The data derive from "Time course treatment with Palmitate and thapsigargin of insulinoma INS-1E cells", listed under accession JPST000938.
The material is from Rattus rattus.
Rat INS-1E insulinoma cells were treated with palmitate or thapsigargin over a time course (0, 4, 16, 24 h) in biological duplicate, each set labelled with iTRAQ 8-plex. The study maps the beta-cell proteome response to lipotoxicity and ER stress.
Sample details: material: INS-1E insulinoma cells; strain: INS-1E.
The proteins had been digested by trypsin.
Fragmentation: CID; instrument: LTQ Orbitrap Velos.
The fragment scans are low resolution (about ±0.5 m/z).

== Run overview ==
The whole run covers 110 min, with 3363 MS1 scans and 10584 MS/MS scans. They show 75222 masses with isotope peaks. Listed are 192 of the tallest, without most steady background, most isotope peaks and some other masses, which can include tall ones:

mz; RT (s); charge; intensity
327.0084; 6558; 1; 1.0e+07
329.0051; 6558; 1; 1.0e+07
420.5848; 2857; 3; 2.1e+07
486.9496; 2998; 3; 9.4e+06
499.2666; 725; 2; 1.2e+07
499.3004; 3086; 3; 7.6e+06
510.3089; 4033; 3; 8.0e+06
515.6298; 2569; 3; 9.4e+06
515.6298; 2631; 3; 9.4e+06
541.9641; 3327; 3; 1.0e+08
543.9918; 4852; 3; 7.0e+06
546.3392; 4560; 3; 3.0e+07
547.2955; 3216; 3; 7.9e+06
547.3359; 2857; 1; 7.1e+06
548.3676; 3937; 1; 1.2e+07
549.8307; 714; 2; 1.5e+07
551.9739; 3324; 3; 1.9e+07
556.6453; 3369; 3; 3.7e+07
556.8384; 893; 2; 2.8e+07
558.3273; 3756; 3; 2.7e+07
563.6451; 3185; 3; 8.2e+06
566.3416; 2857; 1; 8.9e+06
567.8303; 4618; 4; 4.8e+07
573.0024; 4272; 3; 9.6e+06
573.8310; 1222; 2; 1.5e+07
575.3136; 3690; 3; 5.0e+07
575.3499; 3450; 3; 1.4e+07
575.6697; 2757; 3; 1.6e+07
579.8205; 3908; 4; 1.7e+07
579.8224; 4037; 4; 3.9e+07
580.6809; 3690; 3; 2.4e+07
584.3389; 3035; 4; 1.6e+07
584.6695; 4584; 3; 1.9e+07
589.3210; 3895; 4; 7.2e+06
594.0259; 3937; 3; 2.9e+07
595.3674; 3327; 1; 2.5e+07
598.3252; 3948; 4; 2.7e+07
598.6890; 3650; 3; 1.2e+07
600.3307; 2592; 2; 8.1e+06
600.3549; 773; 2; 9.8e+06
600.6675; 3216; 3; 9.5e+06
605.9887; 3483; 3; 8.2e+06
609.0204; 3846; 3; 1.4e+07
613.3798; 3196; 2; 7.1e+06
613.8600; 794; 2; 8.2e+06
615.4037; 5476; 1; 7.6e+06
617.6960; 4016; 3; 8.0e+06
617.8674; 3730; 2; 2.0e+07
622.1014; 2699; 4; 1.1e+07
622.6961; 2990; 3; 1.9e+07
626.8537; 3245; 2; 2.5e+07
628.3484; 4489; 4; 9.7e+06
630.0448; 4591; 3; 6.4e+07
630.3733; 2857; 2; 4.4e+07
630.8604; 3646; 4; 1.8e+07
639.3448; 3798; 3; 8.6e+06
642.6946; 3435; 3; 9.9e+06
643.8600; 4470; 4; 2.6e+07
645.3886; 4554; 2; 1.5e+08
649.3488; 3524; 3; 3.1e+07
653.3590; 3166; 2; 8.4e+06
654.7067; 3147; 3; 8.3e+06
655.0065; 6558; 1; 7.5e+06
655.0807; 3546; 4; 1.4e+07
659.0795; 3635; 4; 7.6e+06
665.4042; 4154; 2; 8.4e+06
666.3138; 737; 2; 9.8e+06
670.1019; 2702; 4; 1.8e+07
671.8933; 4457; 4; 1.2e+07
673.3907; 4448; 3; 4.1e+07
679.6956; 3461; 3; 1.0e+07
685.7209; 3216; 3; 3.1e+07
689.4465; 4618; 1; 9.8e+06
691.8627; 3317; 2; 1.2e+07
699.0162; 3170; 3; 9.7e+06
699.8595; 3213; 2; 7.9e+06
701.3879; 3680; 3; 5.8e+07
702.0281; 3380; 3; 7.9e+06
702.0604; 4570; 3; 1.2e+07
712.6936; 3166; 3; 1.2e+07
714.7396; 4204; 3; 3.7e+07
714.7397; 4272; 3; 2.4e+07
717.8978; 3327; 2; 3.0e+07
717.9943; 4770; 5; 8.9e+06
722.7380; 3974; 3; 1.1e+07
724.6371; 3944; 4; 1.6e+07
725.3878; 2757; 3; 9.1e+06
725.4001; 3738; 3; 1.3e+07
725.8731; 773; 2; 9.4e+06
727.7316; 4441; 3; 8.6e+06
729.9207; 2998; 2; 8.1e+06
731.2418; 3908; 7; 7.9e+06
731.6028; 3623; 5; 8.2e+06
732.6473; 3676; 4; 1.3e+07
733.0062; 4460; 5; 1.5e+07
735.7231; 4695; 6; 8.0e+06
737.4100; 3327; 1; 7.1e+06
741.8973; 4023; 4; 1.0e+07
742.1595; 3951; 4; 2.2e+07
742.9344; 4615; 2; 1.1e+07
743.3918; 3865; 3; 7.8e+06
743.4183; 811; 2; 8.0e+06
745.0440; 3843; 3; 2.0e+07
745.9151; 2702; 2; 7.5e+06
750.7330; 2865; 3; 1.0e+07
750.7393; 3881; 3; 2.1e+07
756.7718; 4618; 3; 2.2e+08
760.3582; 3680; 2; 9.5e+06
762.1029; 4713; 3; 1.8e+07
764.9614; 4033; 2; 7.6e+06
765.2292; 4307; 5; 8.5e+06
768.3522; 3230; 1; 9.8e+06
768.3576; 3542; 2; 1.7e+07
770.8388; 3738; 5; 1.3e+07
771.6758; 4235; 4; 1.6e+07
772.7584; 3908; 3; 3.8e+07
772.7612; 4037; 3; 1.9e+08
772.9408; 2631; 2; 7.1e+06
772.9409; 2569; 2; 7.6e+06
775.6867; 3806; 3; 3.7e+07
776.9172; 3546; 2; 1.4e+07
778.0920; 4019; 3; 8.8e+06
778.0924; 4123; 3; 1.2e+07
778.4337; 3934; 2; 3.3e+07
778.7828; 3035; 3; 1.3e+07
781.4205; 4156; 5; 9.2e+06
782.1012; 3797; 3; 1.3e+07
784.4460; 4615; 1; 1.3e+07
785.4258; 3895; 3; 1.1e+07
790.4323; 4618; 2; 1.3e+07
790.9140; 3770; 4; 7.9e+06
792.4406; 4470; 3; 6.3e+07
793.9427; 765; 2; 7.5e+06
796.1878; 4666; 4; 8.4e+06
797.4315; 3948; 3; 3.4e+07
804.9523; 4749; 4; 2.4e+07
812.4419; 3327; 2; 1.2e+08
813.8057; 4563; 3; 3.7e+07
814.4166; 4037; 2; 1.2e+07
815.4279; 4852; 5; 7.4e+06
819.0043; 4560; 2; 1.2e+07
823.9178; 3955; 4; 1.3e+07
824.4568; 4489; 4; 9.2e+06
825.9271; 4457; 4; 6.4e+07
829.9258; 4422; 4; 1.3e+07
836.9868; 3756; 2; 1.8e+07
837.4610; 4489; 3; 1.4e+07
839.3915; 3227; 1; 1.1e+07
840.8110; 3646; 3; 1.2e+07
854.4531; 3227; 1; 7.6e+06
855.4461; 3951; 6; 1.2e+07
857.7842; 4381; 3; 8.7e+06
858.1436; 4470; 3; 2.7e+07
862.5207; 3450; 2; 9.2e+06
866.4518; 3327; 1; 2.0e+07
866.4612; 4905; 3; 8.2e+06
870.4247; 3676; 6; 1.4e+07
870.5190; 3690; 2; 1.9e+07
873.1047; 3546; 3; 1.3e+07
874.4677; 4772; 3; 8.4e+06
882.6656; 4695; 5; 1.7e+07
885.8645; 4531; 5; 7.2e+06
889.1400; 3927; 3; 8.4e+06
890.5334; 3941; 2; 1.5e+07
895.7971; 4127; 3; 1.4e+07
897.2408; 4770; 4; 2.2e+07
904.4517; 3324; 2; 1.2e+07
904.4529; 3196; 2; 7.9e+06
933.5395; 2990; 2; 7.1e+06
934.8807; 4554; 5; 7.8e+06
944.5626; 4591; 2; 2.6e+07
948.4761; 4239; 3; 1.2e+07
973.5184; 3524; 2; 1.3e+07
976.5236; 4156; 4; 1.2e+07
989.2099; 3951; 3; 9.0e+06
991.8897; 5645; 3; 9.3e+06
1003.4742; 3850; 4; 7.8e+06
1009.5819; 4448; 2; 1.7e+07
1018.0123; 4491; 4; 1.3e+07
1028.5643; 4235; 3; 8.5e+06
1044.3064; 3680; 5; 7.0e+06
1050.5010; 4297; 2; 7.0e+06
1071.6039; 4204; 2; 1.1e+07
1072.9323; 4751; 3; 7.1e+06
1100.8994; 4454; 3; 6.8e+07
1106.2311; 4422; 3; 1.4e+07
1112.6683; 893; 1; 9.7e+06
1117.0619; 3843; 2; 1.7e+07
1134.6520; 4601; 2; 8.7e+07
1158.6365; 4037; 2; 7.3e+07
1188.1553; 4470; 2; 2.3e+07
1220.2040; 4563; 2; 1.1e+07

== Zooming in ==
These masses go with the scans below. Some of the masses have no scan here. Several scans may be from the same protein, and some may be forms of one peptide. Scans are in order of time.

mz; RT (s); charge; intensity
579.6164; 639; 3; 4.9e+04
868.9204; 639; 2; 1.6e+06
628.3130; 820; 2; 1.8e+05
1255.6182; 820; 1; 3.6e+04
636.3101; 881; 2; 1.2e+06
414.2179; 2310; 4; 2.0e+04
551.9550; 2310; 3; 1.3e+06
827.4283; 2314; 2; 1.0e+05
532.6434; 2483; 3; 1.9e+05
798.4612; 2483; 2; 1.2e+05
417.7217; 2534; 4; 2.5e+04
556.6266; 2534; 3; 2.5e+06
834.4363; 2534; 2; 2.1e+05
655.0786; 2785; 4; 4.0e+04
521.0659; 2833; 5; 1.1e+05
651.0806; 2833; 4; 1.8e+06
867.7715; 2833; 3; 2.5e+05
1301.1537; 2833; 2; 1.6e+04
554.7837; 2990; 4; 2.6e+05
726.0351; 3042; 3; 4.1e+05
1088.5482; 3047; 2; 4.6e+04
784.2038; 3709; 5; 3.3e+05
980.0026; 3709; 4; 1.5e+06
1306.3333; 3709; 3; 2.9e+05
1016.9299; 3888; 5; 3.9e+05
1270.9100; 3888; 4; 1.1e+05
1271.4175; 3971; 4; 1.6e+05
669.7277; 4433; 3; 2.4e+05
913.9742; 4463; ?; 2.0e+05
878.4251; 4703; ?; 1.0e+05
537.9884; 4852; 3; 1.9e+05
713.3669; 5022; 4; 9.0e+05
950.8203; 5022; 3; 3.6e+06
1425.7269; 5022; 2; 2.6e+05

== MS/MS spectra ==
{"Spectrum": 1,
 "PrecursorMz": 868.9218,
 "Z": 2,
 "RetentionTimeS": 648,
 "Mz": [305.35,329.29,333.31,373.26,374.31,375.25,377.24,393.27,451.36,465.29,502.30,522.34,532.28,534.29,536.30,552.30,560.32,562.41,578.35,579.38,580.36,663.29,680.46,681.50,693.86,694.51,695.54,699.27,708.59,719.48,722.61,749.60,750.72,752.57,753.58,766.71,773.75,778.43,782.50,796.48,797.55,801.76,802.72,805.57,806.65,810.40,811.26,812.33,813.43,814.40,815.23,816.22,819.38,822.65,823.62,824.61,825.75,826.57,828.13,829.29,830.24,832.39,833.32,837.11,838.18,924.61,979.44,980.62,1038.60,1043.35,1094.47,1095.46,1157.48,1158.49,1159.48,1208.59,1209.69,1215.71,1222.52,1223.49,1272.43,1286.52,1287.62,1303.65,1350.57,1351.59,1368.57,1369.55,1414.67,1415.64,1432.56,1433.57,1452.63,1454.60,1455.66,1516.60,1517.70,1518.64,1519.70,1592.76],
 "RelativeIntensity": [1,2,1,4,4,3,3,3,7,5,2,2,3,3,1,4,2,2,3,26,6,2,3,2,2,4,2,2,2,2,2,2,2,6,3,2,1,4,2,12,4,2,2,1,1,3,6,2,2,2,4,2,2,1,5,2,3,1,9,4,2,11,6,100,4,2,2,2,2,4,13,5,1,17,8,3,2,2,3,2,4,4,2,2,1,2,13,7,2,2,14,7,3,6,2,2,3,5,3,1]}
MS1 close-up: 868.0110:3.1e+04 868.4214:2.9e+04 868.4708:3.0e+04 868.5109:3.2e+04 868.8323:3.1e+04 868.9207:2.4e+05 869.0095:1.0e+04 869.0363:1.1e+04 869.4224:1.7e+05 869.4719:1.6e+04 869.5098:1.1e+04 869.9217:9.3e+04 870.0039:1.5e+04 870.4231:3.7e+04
Labelled peaks:
- 451.36: y1 +K[iTRAQ8plex]
- 522.34: y2 +A
- 579.38: y3 +G
- 694.51: y4 +D
- 1038.60: y7 +NTE
- 465.29: b1 +[iTRAQ8plex]-C[Carbamidomethyl]
- 552.30: b2 +S
- 1043.35: b6
- 1158.49: b7 +D
- 1286.52: b9 +GA
- 534.29: b2-H2O
- 796.48: b4-NH3
- 580.36: y3 isotope
- 695.54: y4 isotope
- 797.55: b4-NH3 isotope
- 1159.48: b7 isotope
- 1287.62: b9 isotope
Leading candidate: [iTRAQ8plex]-C[Carbamidomethyl]SM[Oxidation]NTEDGAK[iTRAQ8plex] [very high, 99%]
From: (E3-independent) E2 ubiquitin-conjugating enzyme (Ube2o, A0A8I6A0W6, Rattus norvegicus)

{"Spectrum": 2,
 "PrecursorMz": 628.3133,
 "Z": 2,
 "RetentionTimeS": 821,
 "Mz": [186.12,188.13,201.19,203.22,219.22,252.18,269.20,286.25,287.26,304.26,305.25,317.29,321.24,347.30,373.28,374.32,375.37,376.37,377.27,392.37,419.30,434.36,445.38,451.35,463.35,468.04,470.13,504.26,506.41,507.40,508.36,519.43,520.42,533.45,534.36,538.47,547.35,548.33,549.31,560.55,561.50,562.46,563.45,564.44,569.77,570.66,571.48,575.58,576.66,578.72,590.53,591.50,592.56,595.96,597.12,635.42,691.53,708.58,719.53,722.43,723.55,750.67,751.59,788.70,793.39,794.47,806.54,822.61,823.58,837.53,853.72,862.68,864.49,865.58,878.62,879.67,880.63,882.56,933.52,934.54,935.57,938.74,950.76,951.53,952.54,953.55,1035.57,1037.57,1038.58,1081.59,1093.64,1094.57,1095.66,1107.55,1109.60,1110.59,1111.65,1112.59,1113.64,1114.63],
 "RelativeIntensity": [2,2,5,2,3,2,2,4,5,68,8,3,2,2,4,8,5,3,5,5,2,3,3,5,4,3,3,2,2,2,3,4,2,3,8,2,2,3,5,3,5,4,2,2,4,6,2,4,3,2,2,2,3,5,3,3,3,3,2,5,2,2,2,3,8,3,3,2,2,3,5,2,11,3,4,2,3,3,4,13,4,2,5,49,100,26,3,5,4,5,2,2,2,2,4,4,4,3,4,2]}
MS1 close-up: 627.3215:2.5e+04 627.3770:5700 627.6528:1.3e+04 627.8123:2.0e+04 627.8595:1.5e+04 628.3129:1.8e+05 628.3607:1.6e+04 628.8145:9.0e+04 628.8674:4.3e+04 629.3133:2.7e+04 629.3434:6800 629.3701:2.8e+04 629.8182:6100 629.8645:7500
Labelled peaks:
- 304.26: y2 +ER
- 419.30: y3 +D
- 722.43: y5 +TW[Oxidation]
- 793.39: y6 +A
- 864.49: y7 +A
- 392.37: b1 +[iTRAQ8plex]-S
- 463.35: b2 +A
- 534.36: b3 +A
- 635.42: b4 +T
- 837.53: b5 +W[Oxidation]
- 952.54: b6 +D
- 1081.59: b7 +E
- 286.25: y2-H2O
- 287.26: y2-NH3
- 445.38: b2-H2O
- 934.54: b6-H2O
- 506.41: a3
- 723.55: y5 isotope
- 794.47: y6 isotope
- 865.58: y7 isotope
- 935.57: b6-H2O isotope
- 953.55: b6 isotope
Leading candidate: [iTRAQ8plex]-SAATW[Oxidation]DER [high, 90%]
From: Spectrin beta chain (Sptbn1, A6JQC5, Rattus norvegicus)

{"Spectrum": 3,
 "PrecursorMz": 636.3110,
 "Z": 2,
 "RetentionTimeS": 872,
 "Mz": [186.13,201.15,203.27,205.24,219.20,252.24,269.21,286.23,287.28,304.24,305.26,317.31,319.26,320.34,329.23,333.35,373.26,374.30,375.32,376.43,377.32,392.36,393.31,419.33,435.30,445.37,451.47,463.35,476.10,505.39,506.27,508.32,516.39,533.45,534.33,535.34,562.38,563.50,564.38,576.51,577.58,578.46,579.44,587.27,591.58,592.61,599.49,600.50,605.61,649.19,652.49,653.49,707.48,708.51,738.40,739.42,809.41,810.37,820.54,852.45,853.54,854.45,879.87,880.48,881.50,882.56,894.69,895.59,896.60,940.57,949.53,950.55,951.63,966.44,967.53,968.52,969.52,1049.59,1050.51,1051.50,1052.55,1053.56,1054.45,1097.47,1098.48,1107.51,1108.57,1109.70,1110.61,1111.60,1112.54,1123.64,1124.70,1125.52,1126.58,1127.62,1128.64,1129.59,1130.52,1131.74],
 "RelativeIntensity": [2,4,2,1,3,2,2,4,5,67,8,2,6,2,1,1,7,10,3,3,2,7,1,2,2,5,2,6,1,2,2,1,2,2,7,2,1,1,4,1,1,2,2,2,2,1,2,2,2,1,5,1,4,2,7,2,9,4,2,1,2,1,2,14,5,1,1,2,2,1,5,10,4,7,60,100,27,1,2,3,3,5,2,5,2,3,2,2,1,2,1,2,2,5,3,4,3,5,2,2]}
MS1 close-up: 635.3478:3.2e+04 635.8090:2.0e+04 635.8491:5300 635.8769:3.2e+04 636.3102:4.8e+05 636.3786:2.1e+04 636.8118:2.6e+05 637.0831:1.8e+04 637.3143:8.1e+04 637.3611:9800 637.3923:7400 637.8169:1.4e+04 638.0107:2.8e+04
Compared with scan 2, this peptide measures about 16.00 Da heavier. Shared peaks include scan 2's b1, b2, b3 and y2. Moved by the same mass: scan 2's b5 to 853.54, b6 to 968.52, y5 to 738.40, y6 to 809.41, y7 to 880.48.
Labelled peaks:
- 304.24: y2 +ER
- 319.26: y4++ +W[Dioxidation]D
- 738.40: y5 +T
- 809.41: y6 +A
- 880.48: y7 +A
- 392.36: b1 +[iTRAQ8plex]-S
- 463.35: b2 +A
- 534.33: b3 +A
- 853.54: b5 +TW[Dioxidation]
- 968.52: b6 +D
- 286.23: y2-H2O
- 287.28: y2-NH3
- 445.37: b2-H2O
- 950.55: b6-H2O
- 435.30: a2
- 393.31: b1 isotope
- 535.34: b3 isotope
- 739.42: y5 isotope
- 810.37: y6 isotope
- 854.45: b5 isotope
- 881.50: y7 isotope
- 951.63: b6-H2O isotope
- 969.52: b6 isotope
Leading candidate: [iTRAQ8plex]-SAATW[Dioxidation]DER [low, 55%]; else something else [low, 45%]
From: Spectrin beta chain (Sptbn1, A6JQC5, Rattus norvegicus), if the peptide is right

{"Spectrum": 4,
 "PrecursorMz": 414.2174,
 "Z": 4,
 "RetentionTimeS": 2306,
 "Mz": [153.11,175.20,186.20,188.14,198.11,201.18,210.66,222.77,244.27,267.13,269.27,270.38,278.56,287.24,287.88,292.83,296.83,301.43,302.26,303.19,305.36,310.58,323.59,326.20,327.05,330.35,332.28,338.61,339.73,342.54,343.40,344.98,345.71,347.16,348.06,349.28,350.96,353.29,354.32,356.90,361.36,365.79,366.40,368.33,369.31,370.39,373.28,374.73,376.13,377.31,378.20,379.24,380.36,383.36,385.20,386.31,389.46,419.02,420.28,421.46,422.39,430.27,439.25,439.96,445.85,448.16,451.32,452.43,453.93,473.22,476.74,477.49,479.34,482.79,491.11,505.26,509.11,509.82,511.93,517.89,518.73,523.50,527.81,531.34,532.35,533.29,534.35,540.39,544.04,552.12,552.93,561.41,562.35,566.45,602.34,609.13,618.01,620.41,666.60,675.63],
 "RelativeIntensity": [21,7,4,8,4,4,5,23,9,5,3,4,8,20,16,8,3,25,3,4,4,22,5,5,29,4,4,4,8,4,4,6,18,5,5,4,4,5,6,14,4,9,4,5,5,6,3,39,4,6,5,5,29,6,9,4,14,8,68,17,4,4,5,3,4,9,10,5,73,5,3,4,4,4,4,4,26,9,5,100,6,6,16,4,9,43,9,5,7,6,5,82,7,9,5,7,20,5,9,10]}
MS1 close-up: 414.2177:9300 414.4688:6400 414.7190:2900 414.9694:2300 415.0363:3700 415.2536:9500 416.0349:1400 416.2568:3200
Labelled peaks:
- 175.20: y1 +R
- 222.77: y3++ +LR
- 287.24: y4++ +E
- 380.36: y6++ +AD
- 453.93: y7++ +M[Oxidation]
- 517.89: y8++ +Q
- 345.71: y8+++
- 561.41: y9++ +S
- 618.01: y10++ +L
- 420.28: b1 +[iTRAQ8plex]-D
- 533.29: b2 +L
- 620.41: b3 +S
- 448.16: b5++ +QM[Oxidation]
- 532.35: b7-H2O++
- 374.73: y9+++ or b4++
- 421.46: b1 isotope
- 534.35: b2 isotope
Leading candidate: [iTRAQ8plex]-DLSQM[Oxidation]ADELRR [very high, 99%]
From: N-terminal amino-acid N(alpha)-acetyltransferase NatA (Txnl4a, A0A0G2K7P4, Rattus norvegicus)

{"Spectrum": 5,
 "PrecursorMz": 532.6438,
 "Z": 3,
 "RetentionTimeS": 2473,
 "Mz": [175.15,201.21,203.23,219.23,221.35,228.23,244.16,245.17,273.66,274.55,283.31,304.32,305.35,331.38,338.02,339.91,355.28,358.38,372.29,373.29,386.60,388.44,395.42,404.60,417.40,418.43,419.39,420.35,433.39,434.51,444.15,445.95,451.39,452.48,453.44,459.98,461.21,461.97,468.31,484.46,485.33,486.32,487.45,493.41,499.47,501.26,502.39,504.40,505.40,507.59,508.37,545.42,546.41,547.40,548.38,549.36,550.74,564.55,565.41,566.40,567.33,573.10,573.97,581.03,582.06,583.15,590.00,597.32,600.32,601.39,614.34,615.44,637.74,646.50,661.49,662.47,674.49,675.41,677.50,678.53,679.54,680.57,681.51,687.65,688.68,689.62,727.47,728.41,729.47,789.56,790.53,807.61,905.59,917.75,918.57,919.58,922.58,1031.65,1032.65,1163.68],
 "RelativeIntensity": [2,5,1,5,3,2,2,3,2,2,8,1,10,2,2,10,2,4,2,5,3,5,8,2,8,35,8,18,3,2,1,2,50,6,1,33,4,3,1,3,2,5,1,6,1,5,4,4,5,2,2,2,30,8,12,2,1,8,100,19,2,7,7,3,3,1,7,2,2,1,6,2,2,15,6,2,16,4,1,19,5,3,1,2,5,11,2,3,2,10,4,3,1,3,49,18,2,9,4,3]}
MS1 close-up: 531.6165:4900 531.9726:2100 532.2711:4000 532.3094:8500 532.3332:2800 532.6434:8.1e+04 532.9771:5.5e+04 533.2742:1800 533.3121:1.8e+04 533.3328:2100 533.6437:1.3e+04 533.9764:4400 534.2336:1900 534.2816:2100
Labelled peaks:
- 451.39: y1 +K[iTRAQ8plex]
- 565.41: y2 +N
- 678.53: y3 +L
- 339.91: y3++
- 807.61: y4 +E
- 922.58: y5 +D
- 590.00: y7++ +QQ
- 418.43: b1 +[iTRAQ8plex]-L
- 546.41: b2 +Q
- 674.49: b3 +Q
- 789.56: b4 +D
- 918.57: b5 +E
- 459.98: b5++
- 1031.65: b6 +L
- 433.39: y1-H2O
- 548.38: y2-NH3
- 661.49: y3-NH3
- 564.55: b7-H2O++
- 646.50: a3
- 395.42: b4++ or y4-H2O++
- 419.39: b1 isotope
- 452.48: y1 isotope
- 549.36: y2-NH3 isotope
- 566.40: y2 isotope
- 662.47: y3-NH3 isotope
- 675.41: b3 isotope
- 679.54: y3 isotope
- 919.58: b5 isotope
Leading candidate: [iTRAQ8plex]-LQQDELNK[iTRAQ8plex] [very high, 99%]
From: Cellular inhibitor of PP2A (Cip2a, D3ZF50, Rattus norvegicus)

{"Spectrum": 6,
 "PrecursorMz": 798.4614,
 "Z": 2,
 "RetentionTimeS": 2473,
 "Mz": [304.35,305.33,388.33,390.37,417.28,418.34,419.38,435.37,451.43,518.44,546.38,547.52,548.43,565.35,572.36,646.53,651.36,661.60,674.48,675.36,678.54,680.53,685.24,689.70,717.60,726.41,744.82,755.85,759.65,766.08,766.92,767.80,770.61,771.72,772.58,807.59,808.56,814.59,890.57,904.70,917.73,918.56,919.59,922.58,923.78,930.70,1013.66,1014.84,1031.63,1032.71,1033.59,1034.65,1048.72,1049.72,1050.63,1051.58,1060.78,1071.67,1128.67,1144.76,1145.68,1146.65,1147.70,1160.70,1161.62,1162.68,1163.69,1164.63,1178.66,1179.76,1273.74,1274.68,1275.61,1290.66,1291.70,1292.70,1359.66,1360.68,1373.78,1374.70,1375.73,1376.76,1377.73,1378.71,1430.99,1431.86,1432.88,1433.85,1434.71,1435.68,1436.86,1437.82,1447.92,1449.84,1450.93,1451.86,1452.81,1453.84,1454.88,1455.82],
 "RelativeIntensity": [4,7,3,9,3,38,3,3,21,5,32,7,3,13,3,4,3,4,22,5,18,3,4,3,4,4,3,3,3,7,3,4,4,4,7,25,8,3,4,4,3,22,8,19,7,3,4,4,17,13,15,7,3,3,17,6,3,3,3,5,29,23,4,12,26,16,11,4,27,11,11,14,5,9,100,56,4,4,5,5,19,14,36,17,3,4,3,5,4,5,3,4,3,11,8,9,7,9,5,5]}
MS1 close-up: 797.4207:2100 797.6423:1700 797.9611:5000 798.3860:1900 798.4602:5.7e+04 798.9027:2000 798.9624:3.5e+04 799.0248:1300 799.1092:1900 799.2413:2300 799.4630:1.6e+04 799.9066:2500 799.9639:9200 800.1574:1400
Same neutral mass as scan 5, in a different charge state and at about the same time. Recurring here: that scan's b3, b5, b6, y1, y2, y3, y4 and y5.
Labelled peaks:
- 451.43: y1 +K[iTRAQ8plex]
- 565.35: y2 +N
- 678.54: y3 +L
- 807.59: y4 +E
- 922.58: y5 +D
- 1050.63: y6 +Q
- 1178.66: y7 +Q
- 418.34: b1 +[iTRAQ8plex]-L
- 546.38: b2 +Q
- 674.48: b3 +Q
- 918.56: b5 +DE
- 1031.63: b6 +L
- 1145.68: b7 +N
- 1033.59: y6-NH3
- 1160.70: y7-H2O
- 1161.62: y7-NH3
- 1013.66: b6-H2O
- 1128.67: b7-NH3
- 390.37: a1
- 518.44: a2
- 646.53: a3
- 890.57: a5
- 419.38: b1 isotope
- 547.52: b2 isotope
- 675.36: b3 isotope
- 808.56: y4 isotope
- 919.59: b5 isotope
- 1032.71: b6 isotope
- 1034.65: y6-NH3 isotope
- 1051.58: y6 isotope
- 1146.65: b7 isotope
- 1162.68: y7-NH3 isotope
- 1179.76: y7 isotope
Leading candidate: [iTRAQ8plex]-LQQDELNK[iTRAQ8plex] [very high, 99%]
From: Cellular inhibitor of PP2A (Cip2a, D3ZF50, Rattus norvegicus)

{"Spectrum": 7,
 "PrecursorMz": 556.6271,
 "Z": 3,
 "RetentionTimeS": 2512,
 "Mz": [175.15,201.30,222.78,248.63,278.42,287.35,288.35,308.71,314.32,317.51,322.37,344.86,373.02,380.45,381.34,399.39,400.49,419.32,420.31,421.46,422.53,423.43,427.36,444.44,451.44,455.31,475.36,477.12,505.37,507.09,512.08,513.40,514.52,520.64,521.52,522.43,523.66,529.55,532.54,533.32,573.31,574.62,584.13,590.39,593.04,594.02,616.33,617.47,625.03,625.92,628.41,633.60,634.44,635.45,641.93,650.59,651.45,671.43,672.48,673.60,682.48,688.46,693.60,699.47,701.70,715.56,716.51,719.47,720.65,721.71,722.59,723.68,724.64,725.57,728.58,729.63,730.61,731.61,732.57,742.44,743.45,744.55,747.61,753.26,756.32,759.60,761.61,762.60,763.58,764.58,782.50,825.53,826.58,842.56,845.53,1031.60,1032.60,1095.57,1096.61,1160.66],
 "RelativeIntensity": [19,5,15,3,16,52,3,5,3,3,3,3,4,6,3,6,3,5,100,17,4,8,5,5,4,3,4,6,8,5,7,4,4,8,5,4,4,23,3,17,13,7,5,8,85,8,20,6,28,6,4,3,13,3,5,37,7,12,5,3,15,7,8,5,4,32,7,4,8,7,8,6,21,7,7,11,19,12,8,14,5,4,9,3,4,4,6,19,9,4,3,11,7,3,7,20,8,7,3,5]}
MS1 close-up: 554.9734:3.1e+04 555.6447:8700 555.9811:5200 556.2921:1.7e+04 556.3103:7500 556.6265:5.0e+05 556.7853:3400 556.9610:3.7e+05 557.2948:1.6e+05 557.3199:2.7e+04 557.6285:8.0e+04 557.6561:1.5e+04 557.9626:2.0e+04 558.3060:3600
Labelled peaks:
- 175.15: y1 +R
- 444.44: y3 +LR
- 222.78: y3++
- 573.31: y4 +E
- 287.35: y4++
- 688.46: y5 +D
- 625.03: y10++
- 420.31: b1 +[iTRAQ8plex]-D
- 533.32: b2 +L
- 634.44: b3 +T
- 762.60: b4 +Q
- 455.31: b5++ +M[Oxidation]
- 1095.57: b7 +AD
- 747.61: b10++ +ELR
- 427.36: y3-NH3
- 671.43: y5-NH3
- 742.44: y6-NH3
- 505.37: a2
- 421.46: b1 isotope
- 635.45: b3 isotope
- 672.48: y5-NH3 isotope
- 743.45: y6-NH3 isotope
- 763.58: b4 isotope
- 1096.61: b7 isotope
Leading candidate: [iTRAQ8plex]-DLTQM[Oxidation]ADELRR [very high, 99%]
From: a variant or close relative of N-terminal amino-acid N(alpha)-acetyltransferase NatA (Txnl4a, A0A0G2K7P4, Rattus norvegicus)

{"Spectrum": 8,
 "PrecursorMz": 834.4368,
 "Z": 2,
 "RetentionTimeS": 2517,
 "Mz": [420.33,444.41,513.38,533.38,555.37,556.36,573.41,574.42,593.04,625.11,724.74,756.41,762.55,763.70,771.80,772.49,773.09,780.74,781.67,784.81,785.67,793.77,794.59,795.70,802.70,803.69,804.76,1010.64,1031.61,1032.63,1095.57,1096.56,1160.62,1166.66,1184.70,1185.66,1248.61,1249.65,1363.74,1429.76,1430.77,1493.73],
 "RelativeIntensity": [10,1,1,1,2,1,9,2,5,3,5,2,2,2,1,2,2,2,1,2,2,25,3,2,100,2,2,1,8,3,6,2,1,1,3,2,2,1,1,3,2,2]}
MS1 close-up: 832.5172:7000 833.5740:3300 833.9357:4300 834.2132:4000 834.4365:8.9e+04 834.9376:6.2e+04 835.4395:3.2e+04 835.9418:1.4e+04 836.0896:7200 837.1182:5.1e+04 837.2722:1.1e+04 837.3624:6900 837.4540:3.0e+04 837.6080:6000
Same neutral mass as scan 7, at another charge and at about the same time. The peaks in common include scan 7's b1, b7, y4 and y10++.
Labelled peaks:
- 573.41: y4
- 1248.61: y10
- 625.11: y10++
- 420.33: b1 +[iTRAQ8plex]-D
- 1095.57: b7
- 574.42: y4 isotope
- 1096.56: b7 isotope
- 1249.65: y10 isotope
Leading candidate: [iTRAQ8plex]-DLTQM[Oxidation]ADELRR [high, 90%]
From: a variant or close relative of N-terminal amino-acid N(alpha)-acetyltransferase NatA (Txnl4a, A0A0G2K7P4, Rattus norvegicus)

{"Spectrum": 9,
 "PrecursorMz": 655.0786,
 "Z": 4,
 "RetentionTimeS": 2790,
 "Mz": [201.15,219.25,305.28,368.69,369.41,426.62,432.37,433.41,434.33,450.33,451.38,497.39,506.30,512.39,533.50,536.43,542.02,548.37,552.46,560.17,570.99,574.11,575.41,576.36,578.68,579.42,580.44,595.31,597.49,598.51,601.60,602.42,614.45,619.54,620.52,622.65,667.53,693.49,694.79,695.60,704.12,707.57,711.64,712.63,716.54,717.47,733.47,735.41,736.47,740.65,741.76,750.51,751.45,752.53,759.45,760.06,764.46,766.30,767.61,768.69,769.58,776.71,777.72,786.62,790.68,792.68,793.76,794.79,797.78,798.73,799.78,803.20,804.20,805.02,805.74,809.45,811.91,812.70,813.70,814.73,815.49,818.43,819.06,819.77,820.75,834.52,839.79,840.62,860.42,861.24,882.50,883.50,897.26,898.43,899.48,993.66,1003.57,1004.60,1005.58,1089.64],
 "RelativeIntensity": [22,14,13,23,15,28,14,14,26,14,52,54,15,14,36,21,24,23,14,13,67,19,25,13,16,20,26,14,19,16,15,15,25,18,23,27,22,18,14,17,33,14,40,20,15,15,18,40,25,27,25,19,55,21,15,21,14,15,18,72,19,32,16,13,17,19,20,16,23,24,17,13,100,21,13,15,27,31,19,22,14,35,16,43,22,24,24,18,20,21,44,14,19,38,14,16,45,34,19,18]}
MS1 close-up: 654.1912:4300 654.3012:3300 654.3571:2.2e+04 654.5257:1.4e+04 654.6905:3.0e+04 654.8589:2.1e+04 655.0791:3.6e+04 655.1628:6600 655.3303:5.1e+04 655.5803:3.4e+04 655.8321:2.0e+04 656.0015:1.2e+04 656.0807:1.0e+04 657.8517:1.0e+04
Labelled peaks:
- 993.66: y6
- 497.39: y6++
- 570.99: y7++ +F
- 704.12: y9++ +EH
- 768.69: y10++ +E
- 804.20: y11++ +A
- 434.33: b1 +[iTRAQ8plex]-E
- 735.41: b4 +GED
- 898.43: b5 +M[Dioxidation]
- 812.70: b11++
- 899.48: b5 isotope
Leading candidate: [iTRAQ8plex]-EGEDM[Dioxidation]IAEEHFGSEK[iTRAQ8plex]IR [high, 90%]
From: Spectrin beta chain (Sptbn1, A6JQC5, Rattus norvegicus)

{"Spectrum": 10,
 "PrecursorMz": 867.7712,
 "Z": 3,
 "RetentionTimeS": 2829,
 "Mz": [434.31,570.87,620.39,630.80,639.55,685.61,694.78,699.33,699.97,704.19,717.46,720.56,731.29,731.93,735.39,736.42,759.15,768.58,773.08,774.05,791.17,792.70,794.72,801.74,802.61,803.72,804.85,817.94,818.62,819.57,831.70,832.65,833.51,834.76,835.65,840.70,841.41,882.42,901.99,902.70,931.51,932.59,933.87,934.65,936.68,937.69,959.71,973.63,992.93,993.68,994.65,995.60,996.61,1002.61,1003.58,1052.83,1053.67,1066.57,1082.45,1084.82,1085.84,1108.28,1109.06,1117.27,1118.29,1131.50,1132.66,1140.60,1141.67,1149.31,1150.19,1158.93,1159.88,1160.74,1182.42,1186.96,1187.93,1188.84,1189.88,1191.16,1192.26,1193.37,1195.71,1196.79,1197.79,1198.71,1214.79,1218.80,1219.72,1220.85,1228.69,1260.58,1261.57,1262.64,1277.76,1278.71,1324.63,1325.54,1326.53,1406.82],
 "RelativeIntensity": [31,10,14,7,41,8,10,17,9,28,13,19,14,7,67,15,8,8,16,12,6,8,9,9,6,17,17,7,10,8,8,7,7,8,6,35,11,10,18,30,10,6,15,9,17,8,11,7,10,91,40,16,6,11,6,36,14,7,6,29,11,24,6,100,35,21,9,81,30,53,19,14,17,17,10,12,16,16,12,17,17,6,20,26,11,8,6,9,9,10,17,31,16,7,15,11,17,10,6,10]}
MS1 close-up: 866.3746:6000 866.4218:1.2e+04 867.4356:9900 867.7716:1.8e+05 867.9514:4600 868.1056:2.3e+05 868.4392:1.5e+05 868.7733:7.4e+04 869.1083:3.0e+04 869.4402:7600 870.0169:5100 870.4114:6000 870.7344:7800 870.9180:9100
Compared with scan 9, this peptide measures about 15.99 Da lighter. Shared peaks include scan 9's b1, b4, y6, y7++, y9++ and y10++. Shifted by that mass, divided by the ion's charge: scan 9's b5 to 882.42, b11++ to 804.85.
Labelled peaks:
- 720.56: y3 +K[iTRAQ8plex]IR
- 936.68: y5 +SE
- 993.68: y6 +G
- 1140.60: y7 +F
- 570.87: y7++
- 1277.76: y8 +H
- 639.55: y8++
- 1406.82: y9 +E
- 704.19: y9++
- 768.58: y10++ +E
- 1084.82: y16++
- 434.31: b1 +[iTRAQ8plex]-E
- 620.39: b3 +GE
- 735.39: b4 +D
- 882.42: b5 +M[Oxidation]
- 1066.57: b7 +IA
- 1324.63: b9 +EE
- 731.29: b10++ +H
- 804.85: b11++ +F
- 833.51: b12++ +G
- 736.42: b4 isotope
- 937.69: y5 isotope
- 994.65: y6 isotope
- 1141.67: y7 isotope
- 1278.71: y8 isotope
- 1325.54: b9 isotope
Leading candidate: [iTRAQ8plex]-EGEDM[Oxidation]IAEEHFGSEK[iTRAQ8plex]IR [very high, 99%]
From: Spectrin beta chain (Sptbn1, A6JQC5, Rattus norvegicus)

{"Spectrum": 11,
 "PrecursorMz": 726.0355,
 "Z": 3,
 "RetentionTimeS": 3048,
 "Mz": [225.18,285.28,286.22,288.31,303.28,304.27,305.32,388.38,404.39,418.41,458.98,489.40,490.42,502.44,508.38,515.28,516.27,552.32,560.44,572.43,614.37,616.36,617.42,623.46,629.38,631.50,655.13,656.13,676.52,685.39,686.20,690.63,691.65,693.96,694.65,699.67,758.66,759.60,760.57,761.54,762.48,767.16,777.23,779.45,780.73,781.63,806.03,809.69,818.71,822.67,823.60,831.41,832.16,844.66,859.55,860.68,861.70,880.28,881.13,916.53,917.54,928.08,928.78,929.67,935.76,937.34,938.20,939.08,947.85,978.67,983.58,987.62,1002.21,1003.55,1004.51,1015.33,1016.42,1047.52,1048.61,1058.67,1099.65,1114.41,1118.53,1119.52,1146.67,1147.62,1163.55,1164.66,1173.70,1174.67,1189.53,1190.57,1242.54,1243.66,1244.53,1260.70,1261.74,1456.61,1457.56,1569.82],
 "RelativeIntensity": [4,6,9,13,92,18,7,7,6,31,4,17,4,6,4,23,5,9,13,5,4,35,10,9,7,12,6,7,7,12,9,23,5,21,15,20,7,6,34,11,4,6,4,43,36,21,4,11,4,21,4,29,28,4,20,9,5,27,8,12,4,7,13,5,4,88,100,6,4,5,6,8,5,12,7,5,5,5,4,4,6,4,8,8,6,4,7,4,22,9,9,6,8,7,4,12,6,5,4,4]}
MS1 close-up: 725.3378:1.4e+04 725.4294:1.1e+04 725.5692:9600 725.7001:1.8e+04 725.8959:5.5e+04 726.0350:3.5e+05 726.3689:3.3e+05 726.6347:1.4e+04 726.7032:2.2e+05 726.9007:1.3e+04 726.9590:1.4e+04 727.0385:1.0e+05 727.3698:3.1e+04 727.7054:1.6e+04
Labelled peaks:
- 303.28: y2 +QR
- 515.28: y4 +PD
- 616.36: y5 +T
- 779.45: y6 +Y
- 916.53: y7 +H
- 1003.55: y8 +S
- 502.44: y8++
- 1118.53: y9 +D
- 1189.53: y10 +A
- 844.66: y15++
- 418.41: b1 +[iTRAQ8plex]-I
- 489.40: b2 +A
- 560.44: b3 +A
- 631.50: b4 +A
- 760.57: b5 +E
- 859.55: b6 +V
- 987.62: b7 +Q
- 1058.67: b8 +A
- 1173.70: b9 +D
- 1260.70: b10 +S
- 699.67: b11++ +H
- 780.73: b12++ +Y
- 831.41: b13++ +T
- 937.34: b15++ +PD
- 285.28: y2-H2O
- 286.22: y2-NH3
- 690.63: b11-H2O++
- 822.67: b13-H2O++
- 880.28: b14++ or y16++
- 490.42: b2 isotope
- 516.27: y4 isotope
- 617.42: y5 isotope
- 761.54: b5 isotope
- 860.68: b6 isotope
- 917.54: y7 isotope
- 1004.51: y8 isotope
- 1174.67: b9 isotope
- 1190.57: y10 isotope
- 1261.74: b10 isotope
Leading candidate: [iTRAQ8plex]-IAAAEVQADSHYTPDQR [very high, 99%]
From: Tight junction protein 3 (Tjp3, D3Z8G7, Rattus norvegicus)

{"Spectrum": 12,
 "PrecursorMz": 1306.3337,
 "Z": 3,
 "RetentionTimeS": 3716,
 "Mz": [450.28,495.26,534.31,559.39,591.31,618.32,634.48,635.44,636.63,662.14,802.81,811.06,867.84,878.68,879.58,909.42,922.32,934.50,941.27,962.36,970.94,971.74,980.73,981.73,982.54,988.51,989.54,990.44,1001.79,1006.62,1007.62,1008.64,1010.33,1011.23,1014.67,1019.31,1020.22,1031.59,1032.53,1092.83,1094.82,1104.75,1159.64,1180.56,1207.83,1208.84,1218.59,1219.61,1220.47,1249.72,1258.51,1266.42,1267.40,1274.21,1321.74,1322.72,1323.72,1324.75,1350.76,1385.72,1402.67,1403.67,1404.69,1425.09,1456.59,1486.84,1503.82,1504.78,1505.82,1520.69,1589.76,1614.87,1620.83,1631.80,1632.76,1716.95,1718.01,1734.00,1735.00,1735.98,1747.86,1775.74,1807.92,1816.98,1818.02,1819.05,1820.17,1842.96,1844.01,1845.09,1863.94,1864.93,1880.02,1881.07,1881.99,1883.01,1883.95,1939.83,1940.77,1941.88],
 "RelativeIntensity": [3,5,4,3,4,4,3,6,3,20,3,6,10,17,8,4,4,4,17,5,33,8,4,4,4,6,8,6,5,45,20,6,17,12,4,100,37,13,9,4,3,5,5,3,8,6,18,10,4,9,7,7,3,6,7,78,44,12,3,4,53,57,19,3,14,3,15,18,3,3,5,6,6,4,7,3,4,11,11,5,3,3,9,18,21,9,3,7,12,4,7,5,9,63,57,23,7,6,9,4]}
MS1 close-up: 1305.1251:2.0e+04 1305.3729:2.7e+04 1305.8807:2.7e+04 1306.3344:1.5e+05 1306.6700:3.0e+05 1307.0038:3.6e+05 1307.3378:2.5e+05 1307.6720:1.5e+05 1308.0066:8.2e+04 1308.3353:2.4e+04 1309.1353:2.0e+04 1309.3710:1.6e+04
Labelled peaks:
- 450.28: y4
- 634.48: y6 +AL
- 878.68: y8 +PF
- 1006.62: y9 +Q
- 1218.59: y11 +PD
- 1402.67: y13 +PS
- 1503.82: y14 +T
- 1631.80: y15 +Q
- 1842.96: y17 +PN
- 970.94: y18++ +P
- 1019.31: y19++ +P
- 1092.83: y20++ +M[Oxidation]
- 980.73: b3 +[iTRAQ8plex]-NK[iTRAQ8plex]E
- 1094.82: b4 +N
- 1322.72: b6 +LD
- 662.14: b6++
- 1620.83: b9 +PSN
- 811.06: b9++
- 1734.00: b10 +L
- 867.84: b10++
- 1881.07: b11 +M[Oxidation]
- 941.27: b11++
- 1258.51: b17++
- 1456.59: b21++
- 988.51: y9-H2O
- 1385.72: y13-NH3
- 1486.84: y14-NH3
- 1010.33: y19-H2O++
- 1716.95: b10-NH3
- 1207.83: b5 or b16++
- 879.58: y8 isotope
- 1007.62: y9 isotope
- 1219.61: y11 isotope
- 1323.72: b6 isotope
- 1718.01: b10-NH3 isotope
- 1735.00: b10 isotope
- 1881.99: b11 isotope
Leading candidate: [iTRAQ8plex]-NK[iTRAQ8plex]ENLDPSNLM[Oxidation]PPPNQTPSPDQPFALSTSR [very high, 99%]
From: Holocytochrome c-type synthase (Hccs, D3ZL85, Rattus norvegicus)

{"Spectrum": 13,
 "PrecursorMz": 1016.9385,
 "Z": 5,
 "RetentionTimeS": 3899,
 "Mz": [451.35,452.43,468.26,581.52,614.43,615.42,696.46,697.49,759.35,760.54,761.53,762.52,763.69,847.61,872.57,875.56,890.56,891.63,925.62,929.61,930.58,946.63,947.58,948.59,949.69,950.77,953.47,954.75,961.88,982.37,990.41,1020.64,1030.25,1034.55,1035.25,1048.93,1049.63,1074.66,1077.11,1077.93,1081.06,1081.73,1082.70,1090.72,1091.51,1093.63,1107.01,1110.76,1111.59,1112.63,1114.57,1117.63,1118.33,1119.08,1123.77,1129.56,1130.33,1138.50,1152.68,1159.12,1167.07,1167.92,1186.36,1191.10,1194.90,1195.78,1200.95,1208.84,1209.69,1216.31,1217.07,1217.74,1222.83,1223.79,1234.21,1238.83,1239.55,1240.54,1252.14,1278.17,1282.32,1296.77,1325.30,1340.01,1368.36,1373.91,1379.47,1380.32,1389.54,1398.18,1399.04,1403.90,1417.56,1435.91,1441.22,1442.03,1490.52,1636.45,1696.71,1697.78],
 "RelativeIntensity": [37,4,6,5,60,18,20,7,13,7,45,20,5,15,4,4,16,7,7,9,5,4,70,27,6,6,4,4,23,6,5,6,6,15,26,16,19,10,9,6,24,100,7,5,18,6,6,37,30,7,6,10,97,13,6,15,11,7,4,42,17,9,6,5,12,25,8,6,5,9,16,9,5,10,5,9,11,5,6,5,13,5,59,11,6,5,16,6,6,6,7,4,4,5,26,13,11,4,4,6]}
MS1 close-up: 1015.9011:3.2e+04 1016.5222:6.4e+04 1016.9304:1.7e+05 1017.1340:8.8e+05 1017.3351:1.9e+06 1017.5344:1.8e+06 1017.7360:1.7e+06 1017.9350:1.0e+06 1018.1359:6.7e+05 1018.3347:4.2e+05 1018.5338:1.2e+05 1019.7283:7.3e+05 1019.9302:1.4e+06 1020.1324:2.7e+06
Labelled peaks:
- 451.35: y1 +K[iTRAQ8plex]
- 614.43: y2 +Y
- 761.53: y3 +F
- 890.56: y4 +E
- 947.58: y5 +G
- 1110.76: y6 +Y
- 1239.55: y7 +E
- 468.26: b1 +[iTRAQ8plex]-Y
- 581.52: b2 +I
- 696.46: b3 +D
- 953.47: b5 +QE
- 1195.78: b7 +EL
- 872.57: y4-H2O
- 929.61: y5-H2O
- 1093.63: y6-NH3
- 452.43: y1 isotope
- 615.42: y2 isotope
- 697.49: b3 isotope
- 762.52: y3 isotope
- 891.63: y4 isotope
- 948.59: y5 isotope
- 1111.59: y6 isotope
- 1240.54: y7 isotope
Leading candidate: [iTRAQ8plex]-YIDQEELNK[iTRAQ8plex]TK[iTRAQ8plex]PIWTRNPDDITQEEYGEFYK[iTRAQ8plex] isolated at M+1 [high, 85%]; else [iTRAQ8plex]-YIDQEELNK[iTRAQ8plex]TK[iTRAQ8plex]PIWTRN[Deamidated]PDDITQEEYGEFYK[iTRAQ8plex] [very low, 5%]
A deamidated peptide is hard to tell from a heavier isotope of the unmodified one.
From: Heat shock protein HSP 90-beta (Hsp90ab1, P34058, Rattus norvegicus)

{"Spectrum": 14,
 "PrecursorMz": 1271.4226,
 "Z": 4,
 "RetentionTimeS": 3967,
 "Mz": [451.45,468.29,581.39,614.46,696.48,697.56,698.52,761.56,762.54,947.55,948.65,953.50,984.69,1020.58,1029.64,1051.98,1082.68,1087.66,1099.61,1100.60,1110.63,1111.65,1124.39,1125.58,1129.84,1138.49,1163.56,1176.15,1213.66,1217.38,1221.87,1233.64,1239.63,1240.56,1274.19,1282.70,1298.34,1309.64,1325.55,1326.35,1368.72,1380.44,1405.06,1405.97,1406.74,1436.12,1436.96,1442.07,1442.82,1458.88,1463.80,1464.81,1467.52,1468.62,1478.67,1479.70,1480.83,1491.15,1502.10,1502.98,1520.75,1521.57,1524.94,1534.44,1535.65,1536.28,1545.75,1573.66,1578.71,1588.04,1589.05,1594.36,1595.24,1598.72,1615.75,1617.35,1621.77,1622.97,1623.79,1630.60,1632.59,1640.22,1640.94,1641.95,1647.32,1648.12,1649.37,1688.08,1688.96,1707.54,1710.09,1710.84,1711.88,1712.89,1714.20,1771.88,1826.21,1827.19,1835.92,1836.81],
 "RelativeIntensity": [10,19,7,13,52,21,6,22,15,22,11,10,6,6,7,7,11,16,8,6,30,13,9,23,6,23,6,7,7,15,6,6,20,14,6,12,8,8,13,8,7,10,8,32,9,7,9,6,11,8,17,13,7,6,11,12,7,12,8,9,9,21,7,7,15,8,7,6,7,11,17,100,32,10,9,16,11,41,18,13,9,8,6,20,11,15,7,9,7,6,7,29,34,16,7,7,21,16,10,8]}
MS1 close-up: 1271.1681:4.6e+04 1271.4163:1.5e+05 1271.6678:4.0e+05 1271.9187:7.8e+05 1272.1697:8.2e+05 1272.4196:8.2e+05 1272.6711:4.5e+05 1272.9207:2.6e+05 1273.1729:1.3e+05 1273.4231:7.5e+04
Labelled peaks:
- 451.45: y1 +K[iTRAQ8plex]
- 614.46: y2 +Y
- 761.56: y3 +F
- 947.55: y5 +GE
- 1110.63: y6 +Y
- 1239.63: y7 +E
- 1368.72: y8 +E
- 1710.84: y11 +ITQ
- 1298.34: y18++
- 468.29: b1 +[iTRAQ8plex]-Y
- 581.39: b2 +I
- 696.48: b3 +D
- 953.50: b5 +QE
- 1082.68: b6 +E
- 1309.64: b8 +LN
- 1138.49: b11++ +K[iTRAQ8plex]TK[iTRAQ8plex]
- 1478.67: y9-H2O
- 1479.70: y9-NH3
- 697.56: b3 isotope
- 948.65: y5 isotope
- 1111.65: y6 isotope
- 1240.56: y7 isotope
- 1480.83: y9-NH3 isotope
- 1711.88: y11 isotope
Leading candidate: [iTRAQ8plex]-YIDQEELNK[iTRAQ8plex]TK[iTRAQ8plex]PIWTRNPDDITQEEYGEFYK[iTRAQ8plex] isolated at M+3 [high, 95%]
From: Heat shock protein HSP 90-beta (Hsp90ab1, P34058, Rattus norvegicus)

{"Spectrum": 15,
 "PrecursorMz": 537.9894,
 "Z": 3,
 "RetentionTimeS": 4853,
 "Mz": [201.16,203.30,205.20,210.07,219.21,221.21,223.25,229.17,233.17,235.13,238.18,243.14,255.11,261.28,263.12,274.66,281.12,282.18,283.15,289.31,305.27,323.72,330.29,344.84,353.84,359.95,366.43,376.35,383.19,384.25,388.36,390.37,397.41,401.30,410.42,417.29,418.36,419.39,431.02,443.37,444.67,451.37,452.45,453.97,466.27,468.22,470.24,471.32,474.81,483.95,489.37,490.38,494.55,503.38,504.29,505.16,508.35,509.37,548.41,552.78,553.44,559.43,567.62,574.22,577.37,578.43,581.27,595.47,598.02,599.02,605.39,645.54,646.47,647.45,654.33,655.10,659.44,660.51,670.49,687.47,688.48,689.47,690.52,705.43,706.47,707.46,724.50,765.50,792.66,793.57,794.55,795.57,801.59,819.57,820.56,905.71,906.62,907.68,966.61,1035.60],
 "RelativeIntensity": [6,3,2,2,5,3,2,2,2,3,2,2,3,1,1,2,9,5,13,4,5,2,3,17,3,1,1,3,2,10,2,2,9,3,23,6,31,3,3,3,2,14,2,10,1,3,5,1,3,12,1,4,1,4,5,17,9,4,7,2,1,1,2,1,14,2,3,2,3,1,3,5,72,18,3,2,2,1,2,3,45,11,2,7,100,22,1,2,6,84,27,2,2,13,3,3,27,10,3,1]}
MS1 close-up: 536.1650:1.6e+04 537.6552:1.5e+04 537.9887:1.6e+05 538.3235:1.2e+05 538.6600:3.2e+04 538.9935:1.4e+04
Labelled peaks:
- 451.37: y1 +K[iTRAQ8plex]
- 508.35: y2 +G
- 577.37: y3 +S[Dehydrated]
- 706.47: y4 +E
- 353.84: y4++
- 819.57: y5 +L
- 410.42: y5++
- 966.61: y6 +F
- 483.95: y6++
- 598.02: y8++ +ID
- 418.36: b1 +[iTRAQ8plex]-L
- 646.47: b3 +ID
- 793.57: b4 +F
- 397.41: b4++
- 906.62: b5 +L
- 453.97: b5++
- 490.38: y2-H2O
- 344.84: y4-H2O++
- 390.37: a1
- 419.39: b1 isotope
- 452.45: y1 isotope
- 578.43: y3 isotope
- 647.45: b3 isotope
- 707.46: y4 isotope
- 794.55: b4 isotope
- 820.56: y5 isotope
- 907.68: b5 isotope
Leading candidate: [iTRAQ8plex]-LIDFLES[Dehydrated]GK[iTRAQ8plex] [high, 85%]; else something else [very low, 15%]
From: RNA helicase (Ddx17, A6HSS3, Rattus norvegicus)

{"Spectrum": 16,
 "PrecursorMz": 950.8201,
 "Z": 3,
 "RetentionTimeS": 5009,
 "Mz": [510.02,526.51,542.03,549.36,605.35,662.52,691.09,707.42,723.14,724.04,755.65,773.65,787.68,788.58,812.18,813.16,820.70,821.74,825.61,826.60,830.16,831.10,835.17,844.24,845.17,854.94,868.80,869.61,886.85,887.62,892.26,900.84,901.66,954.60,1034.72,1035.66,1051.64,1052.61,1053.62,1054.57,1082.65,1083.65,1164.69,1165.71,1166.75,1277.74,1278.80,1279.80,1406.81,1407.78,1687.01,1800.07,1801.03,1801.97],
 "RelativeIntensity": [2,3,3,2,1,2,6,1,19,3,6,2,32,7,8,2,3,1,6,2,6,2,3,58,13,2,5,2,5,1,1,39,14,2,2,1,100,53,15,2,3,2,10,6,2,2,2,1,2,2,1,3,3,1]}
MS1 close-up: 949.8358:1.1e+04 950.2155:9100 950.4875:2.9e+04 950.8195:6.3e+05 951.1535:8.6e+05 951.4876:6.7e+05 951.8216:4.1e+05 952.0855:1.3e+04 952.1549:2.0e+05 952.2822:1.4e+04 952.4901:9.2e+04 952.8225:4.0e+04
Labelled peaks:
- 662.52: y5
- 825.61: y6 +Y
- 1051.64: y8 +PE
- 526.51: y8++
- 1164.69: y9 +I
- 1277.74: y10 +L
- 820.70: b4
- 1082.65: b6 +M[Oxidation]D
- 542.03: b6++
- 723.14: b9++ +SC[Carbamidomethyl]D
- 787.68: b10++ +E
- 1687.01: b11 +L
- 844.24: b11++
- 1800.07: b12 +I
- 900.84: b12++
- 835.17: b11-H2O++
- 821.74: b4 isotope
- 826.60: y6 isotope
- 1052.61: y8 isotope
- 1083.65: b6 isotope
- 1165.71: y9 isotope
- 1801.03: b12 isotope
Leading candidate: [iTRAQ8plex]-RVFIM[Oxidation]DSC[Carbamidomethyl]DELIPEYLNFIR [very high, 99%]
From: Heat shock protein HSP 90-beta (Hsp90ab1, P34058, Rattus norvegicus)

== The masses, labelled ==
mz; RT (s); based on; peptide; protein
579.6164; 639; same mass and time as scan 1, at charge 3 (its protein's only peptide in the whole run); [iTRAQ8plex]-C[Carbamidomethyl]SM[Oxidation]NTEDGAK[iTRAQ8plex]; Ube2o (rests on one peptide)
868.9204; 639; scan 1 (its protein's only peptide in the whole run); [iTRAQ8plex]-C[Carbamidomethyl]SM[Oxidation]NTEDGAK[iTRAQ8plex]; Ube2o (rests on one peptide)
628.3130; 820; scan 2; [iTRAQ8plex]-SAATW[Oxidation]DER; Sptbn1
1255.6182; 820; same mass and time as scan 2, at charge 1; [iTRAQ8plex]-SAATW[Oxidation]DER; Sptbn1
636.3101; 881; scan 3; [iTRAQ8plex]-SAATW[Dioxidation]DER (uncertain); Sptbn1, if the peptide is right
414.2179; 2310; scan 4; [iTRAQ8plex]-DLSQM[Oxidation]ADELRR; Txnl4a
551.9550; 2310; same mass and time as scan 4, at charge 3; [iTRAQ8plex]-DLSQM[Oxidation]ADELRR; Txnl4a
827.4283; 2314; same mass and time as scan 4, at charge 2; [iTRAQ8plex]-DLSQM[Oxidation]ADELRR; Txnl4a
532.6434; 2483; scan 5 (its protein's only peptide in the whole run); [iTRAQ8plex]-LQQDELNK[iTRAQ8plex]; Cip2a (rests on one peptide)
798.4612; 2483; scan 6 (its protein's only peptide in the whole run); [iTRAQ8plex]-LQQDELNK[iTRAQ8plex]; Cip2a (rests on one peptide)
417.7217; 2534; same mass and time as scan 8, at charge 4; [iTRAQ8plex]-DLTQM[Oxidation]ADELRR; a variant or close relative of Txnl4a
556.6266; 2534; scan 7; [iTRAQ8plex]-DLTQM[Oxidation]ADELRR; a variant or close relative of Txnl4a
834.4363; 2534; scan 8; [iTRAQ8plex]-DLTQM[Oxidation]ADELRR; a variant or close relative of Txnl4a
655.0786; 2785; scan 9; [iTRAQ8plex]-EGEDM[Dioxidation]IAEEHFGSEK[iTRAQ8plex]IR; Sptbn1
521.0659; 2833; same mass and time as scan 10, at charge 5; [iTRAQ8plex]-EGEDM[Oxidation]IAEEHFGSEK[iTRAQ8plex]IR; Sptbn1
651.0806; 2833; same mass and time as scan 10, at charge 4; [iTRAQ8plex]-EGEDM[Oxidation]IAEEHFGSEK[iTRAQ8plex]IR; Sptbn1
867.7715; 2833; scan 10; [iTRAQ8plex]-EGEDM[Oxidation]IAEEHFGSEK[iTRAQ8plex]IR; Sptbn1
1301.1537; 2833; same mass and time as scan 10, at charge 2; [iTRAQ8plex]-EGEDM[Oxidation]IAEEHFGSEK[iTRAQ8plex]IR; Sptbn1
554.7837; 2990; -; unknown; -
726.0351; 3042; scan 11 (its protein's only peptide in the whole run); [iTRAQ8plex]-IAAAEVQADSHYTPDQR; Tjp3 (rests on one peptide)
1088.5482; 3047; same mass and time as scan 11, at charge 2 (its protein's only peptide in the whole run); [iTRAQ8plex]-IAAAEVQADSHYTPDQR; Tjp3 (rests on one peptide)
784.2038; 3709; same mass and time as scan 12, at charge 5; [iTRAQ8plex]-NK[iTRAQ8plex]ENLDPSNLM[Oxidation]PPPNQTPSPDQPFALSTSR; Hccs
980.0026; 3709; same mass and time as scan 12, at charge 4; [iTRAQ8plex]-NK[iTRAQ8plex]ENLDPSNLM[Oxidation]PPPNQTPSPDQPFALSTSR; Hccs
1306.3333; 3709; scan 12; [iTRAQ8plex]-NK[iTRAQ8plex]ENLDPSNLM[Oxidation]PPPNQTPSPDQPFALSTSR; Hccs
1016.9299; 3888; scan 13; [iTRAQ8plex]-YIDQEELNK[iTRAQ8plex]TK[iTRAQ8plex]PIWTRNPDDITQEEYGEFYK[iTRAQ8plex] isolated at M+1; Hsp90ab1
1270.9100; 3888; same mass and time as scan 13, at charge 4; [iTRAQ8plex]-YIDQEELNK[iTRAQ8plex]TK[iTRAQ8plex]PIWTRNPDDITQEEYGEFYK[iTRAQ8plex] isolated at M+1; Hsp90ab1
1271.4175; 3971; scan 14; [iTRAQ8plex]-YIDQEELNK[iTRAQ8plex]TK[iTRAQ8plex]PIWTRNPDDITQEEYGEFYK[iTRAQ8plex] isolated at M+3; Hsp90ab1
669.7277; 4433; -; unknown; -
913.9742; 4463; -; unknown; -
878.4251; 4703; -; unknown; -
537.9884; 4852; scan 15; [iTRAQ8plex]-LIDFLES[Dehydrated]GK[iTRAQ8plex]; Ddx17
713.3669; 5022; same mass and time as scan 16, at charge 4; [iTRAQ8plex]-RVFIM[Oxidation]DSC[Carbamidomethyl]DELIPEYLNFIR; Hsp90ab1
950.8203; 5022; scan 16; [iTRAQ8plex]-RVFIM[Oxidation]DSC[Carbamidomethyl]DELIPEYLNFIR; Hsp90ab1
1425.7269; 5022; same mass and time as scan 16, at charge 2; [iTRAQ8plex]-RVFIM[Oxidation]DSC[Carbamidomethyl]DELIPEYLNFIR; Hsp90ab1

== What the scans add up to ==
- Scans 2, 9 and 10: 2 peptides of Spectrin beta chain (Sptbn1, A6JQC5, Rattus norvegicus). These scans cover residues 700-716 and 2065-2072 of its 2363 residues. Scan 3 may belong here too.
- Scans 4, 7 and 8: 2 peptides of N-terminal amino-acid N(alpha)-acetyltransferase NatA (Txnl4a, A0A0G2K7P4, Rattus norvegicus) or of its close relatives.
- Scans 13, 14 and 16: 2 peptides of Heat shock protein HSP 90-beta (Hsp90ab1, P34058, Rattus norvegicus). These scans cover residues 276-306 and 359-378 of its 724 residues.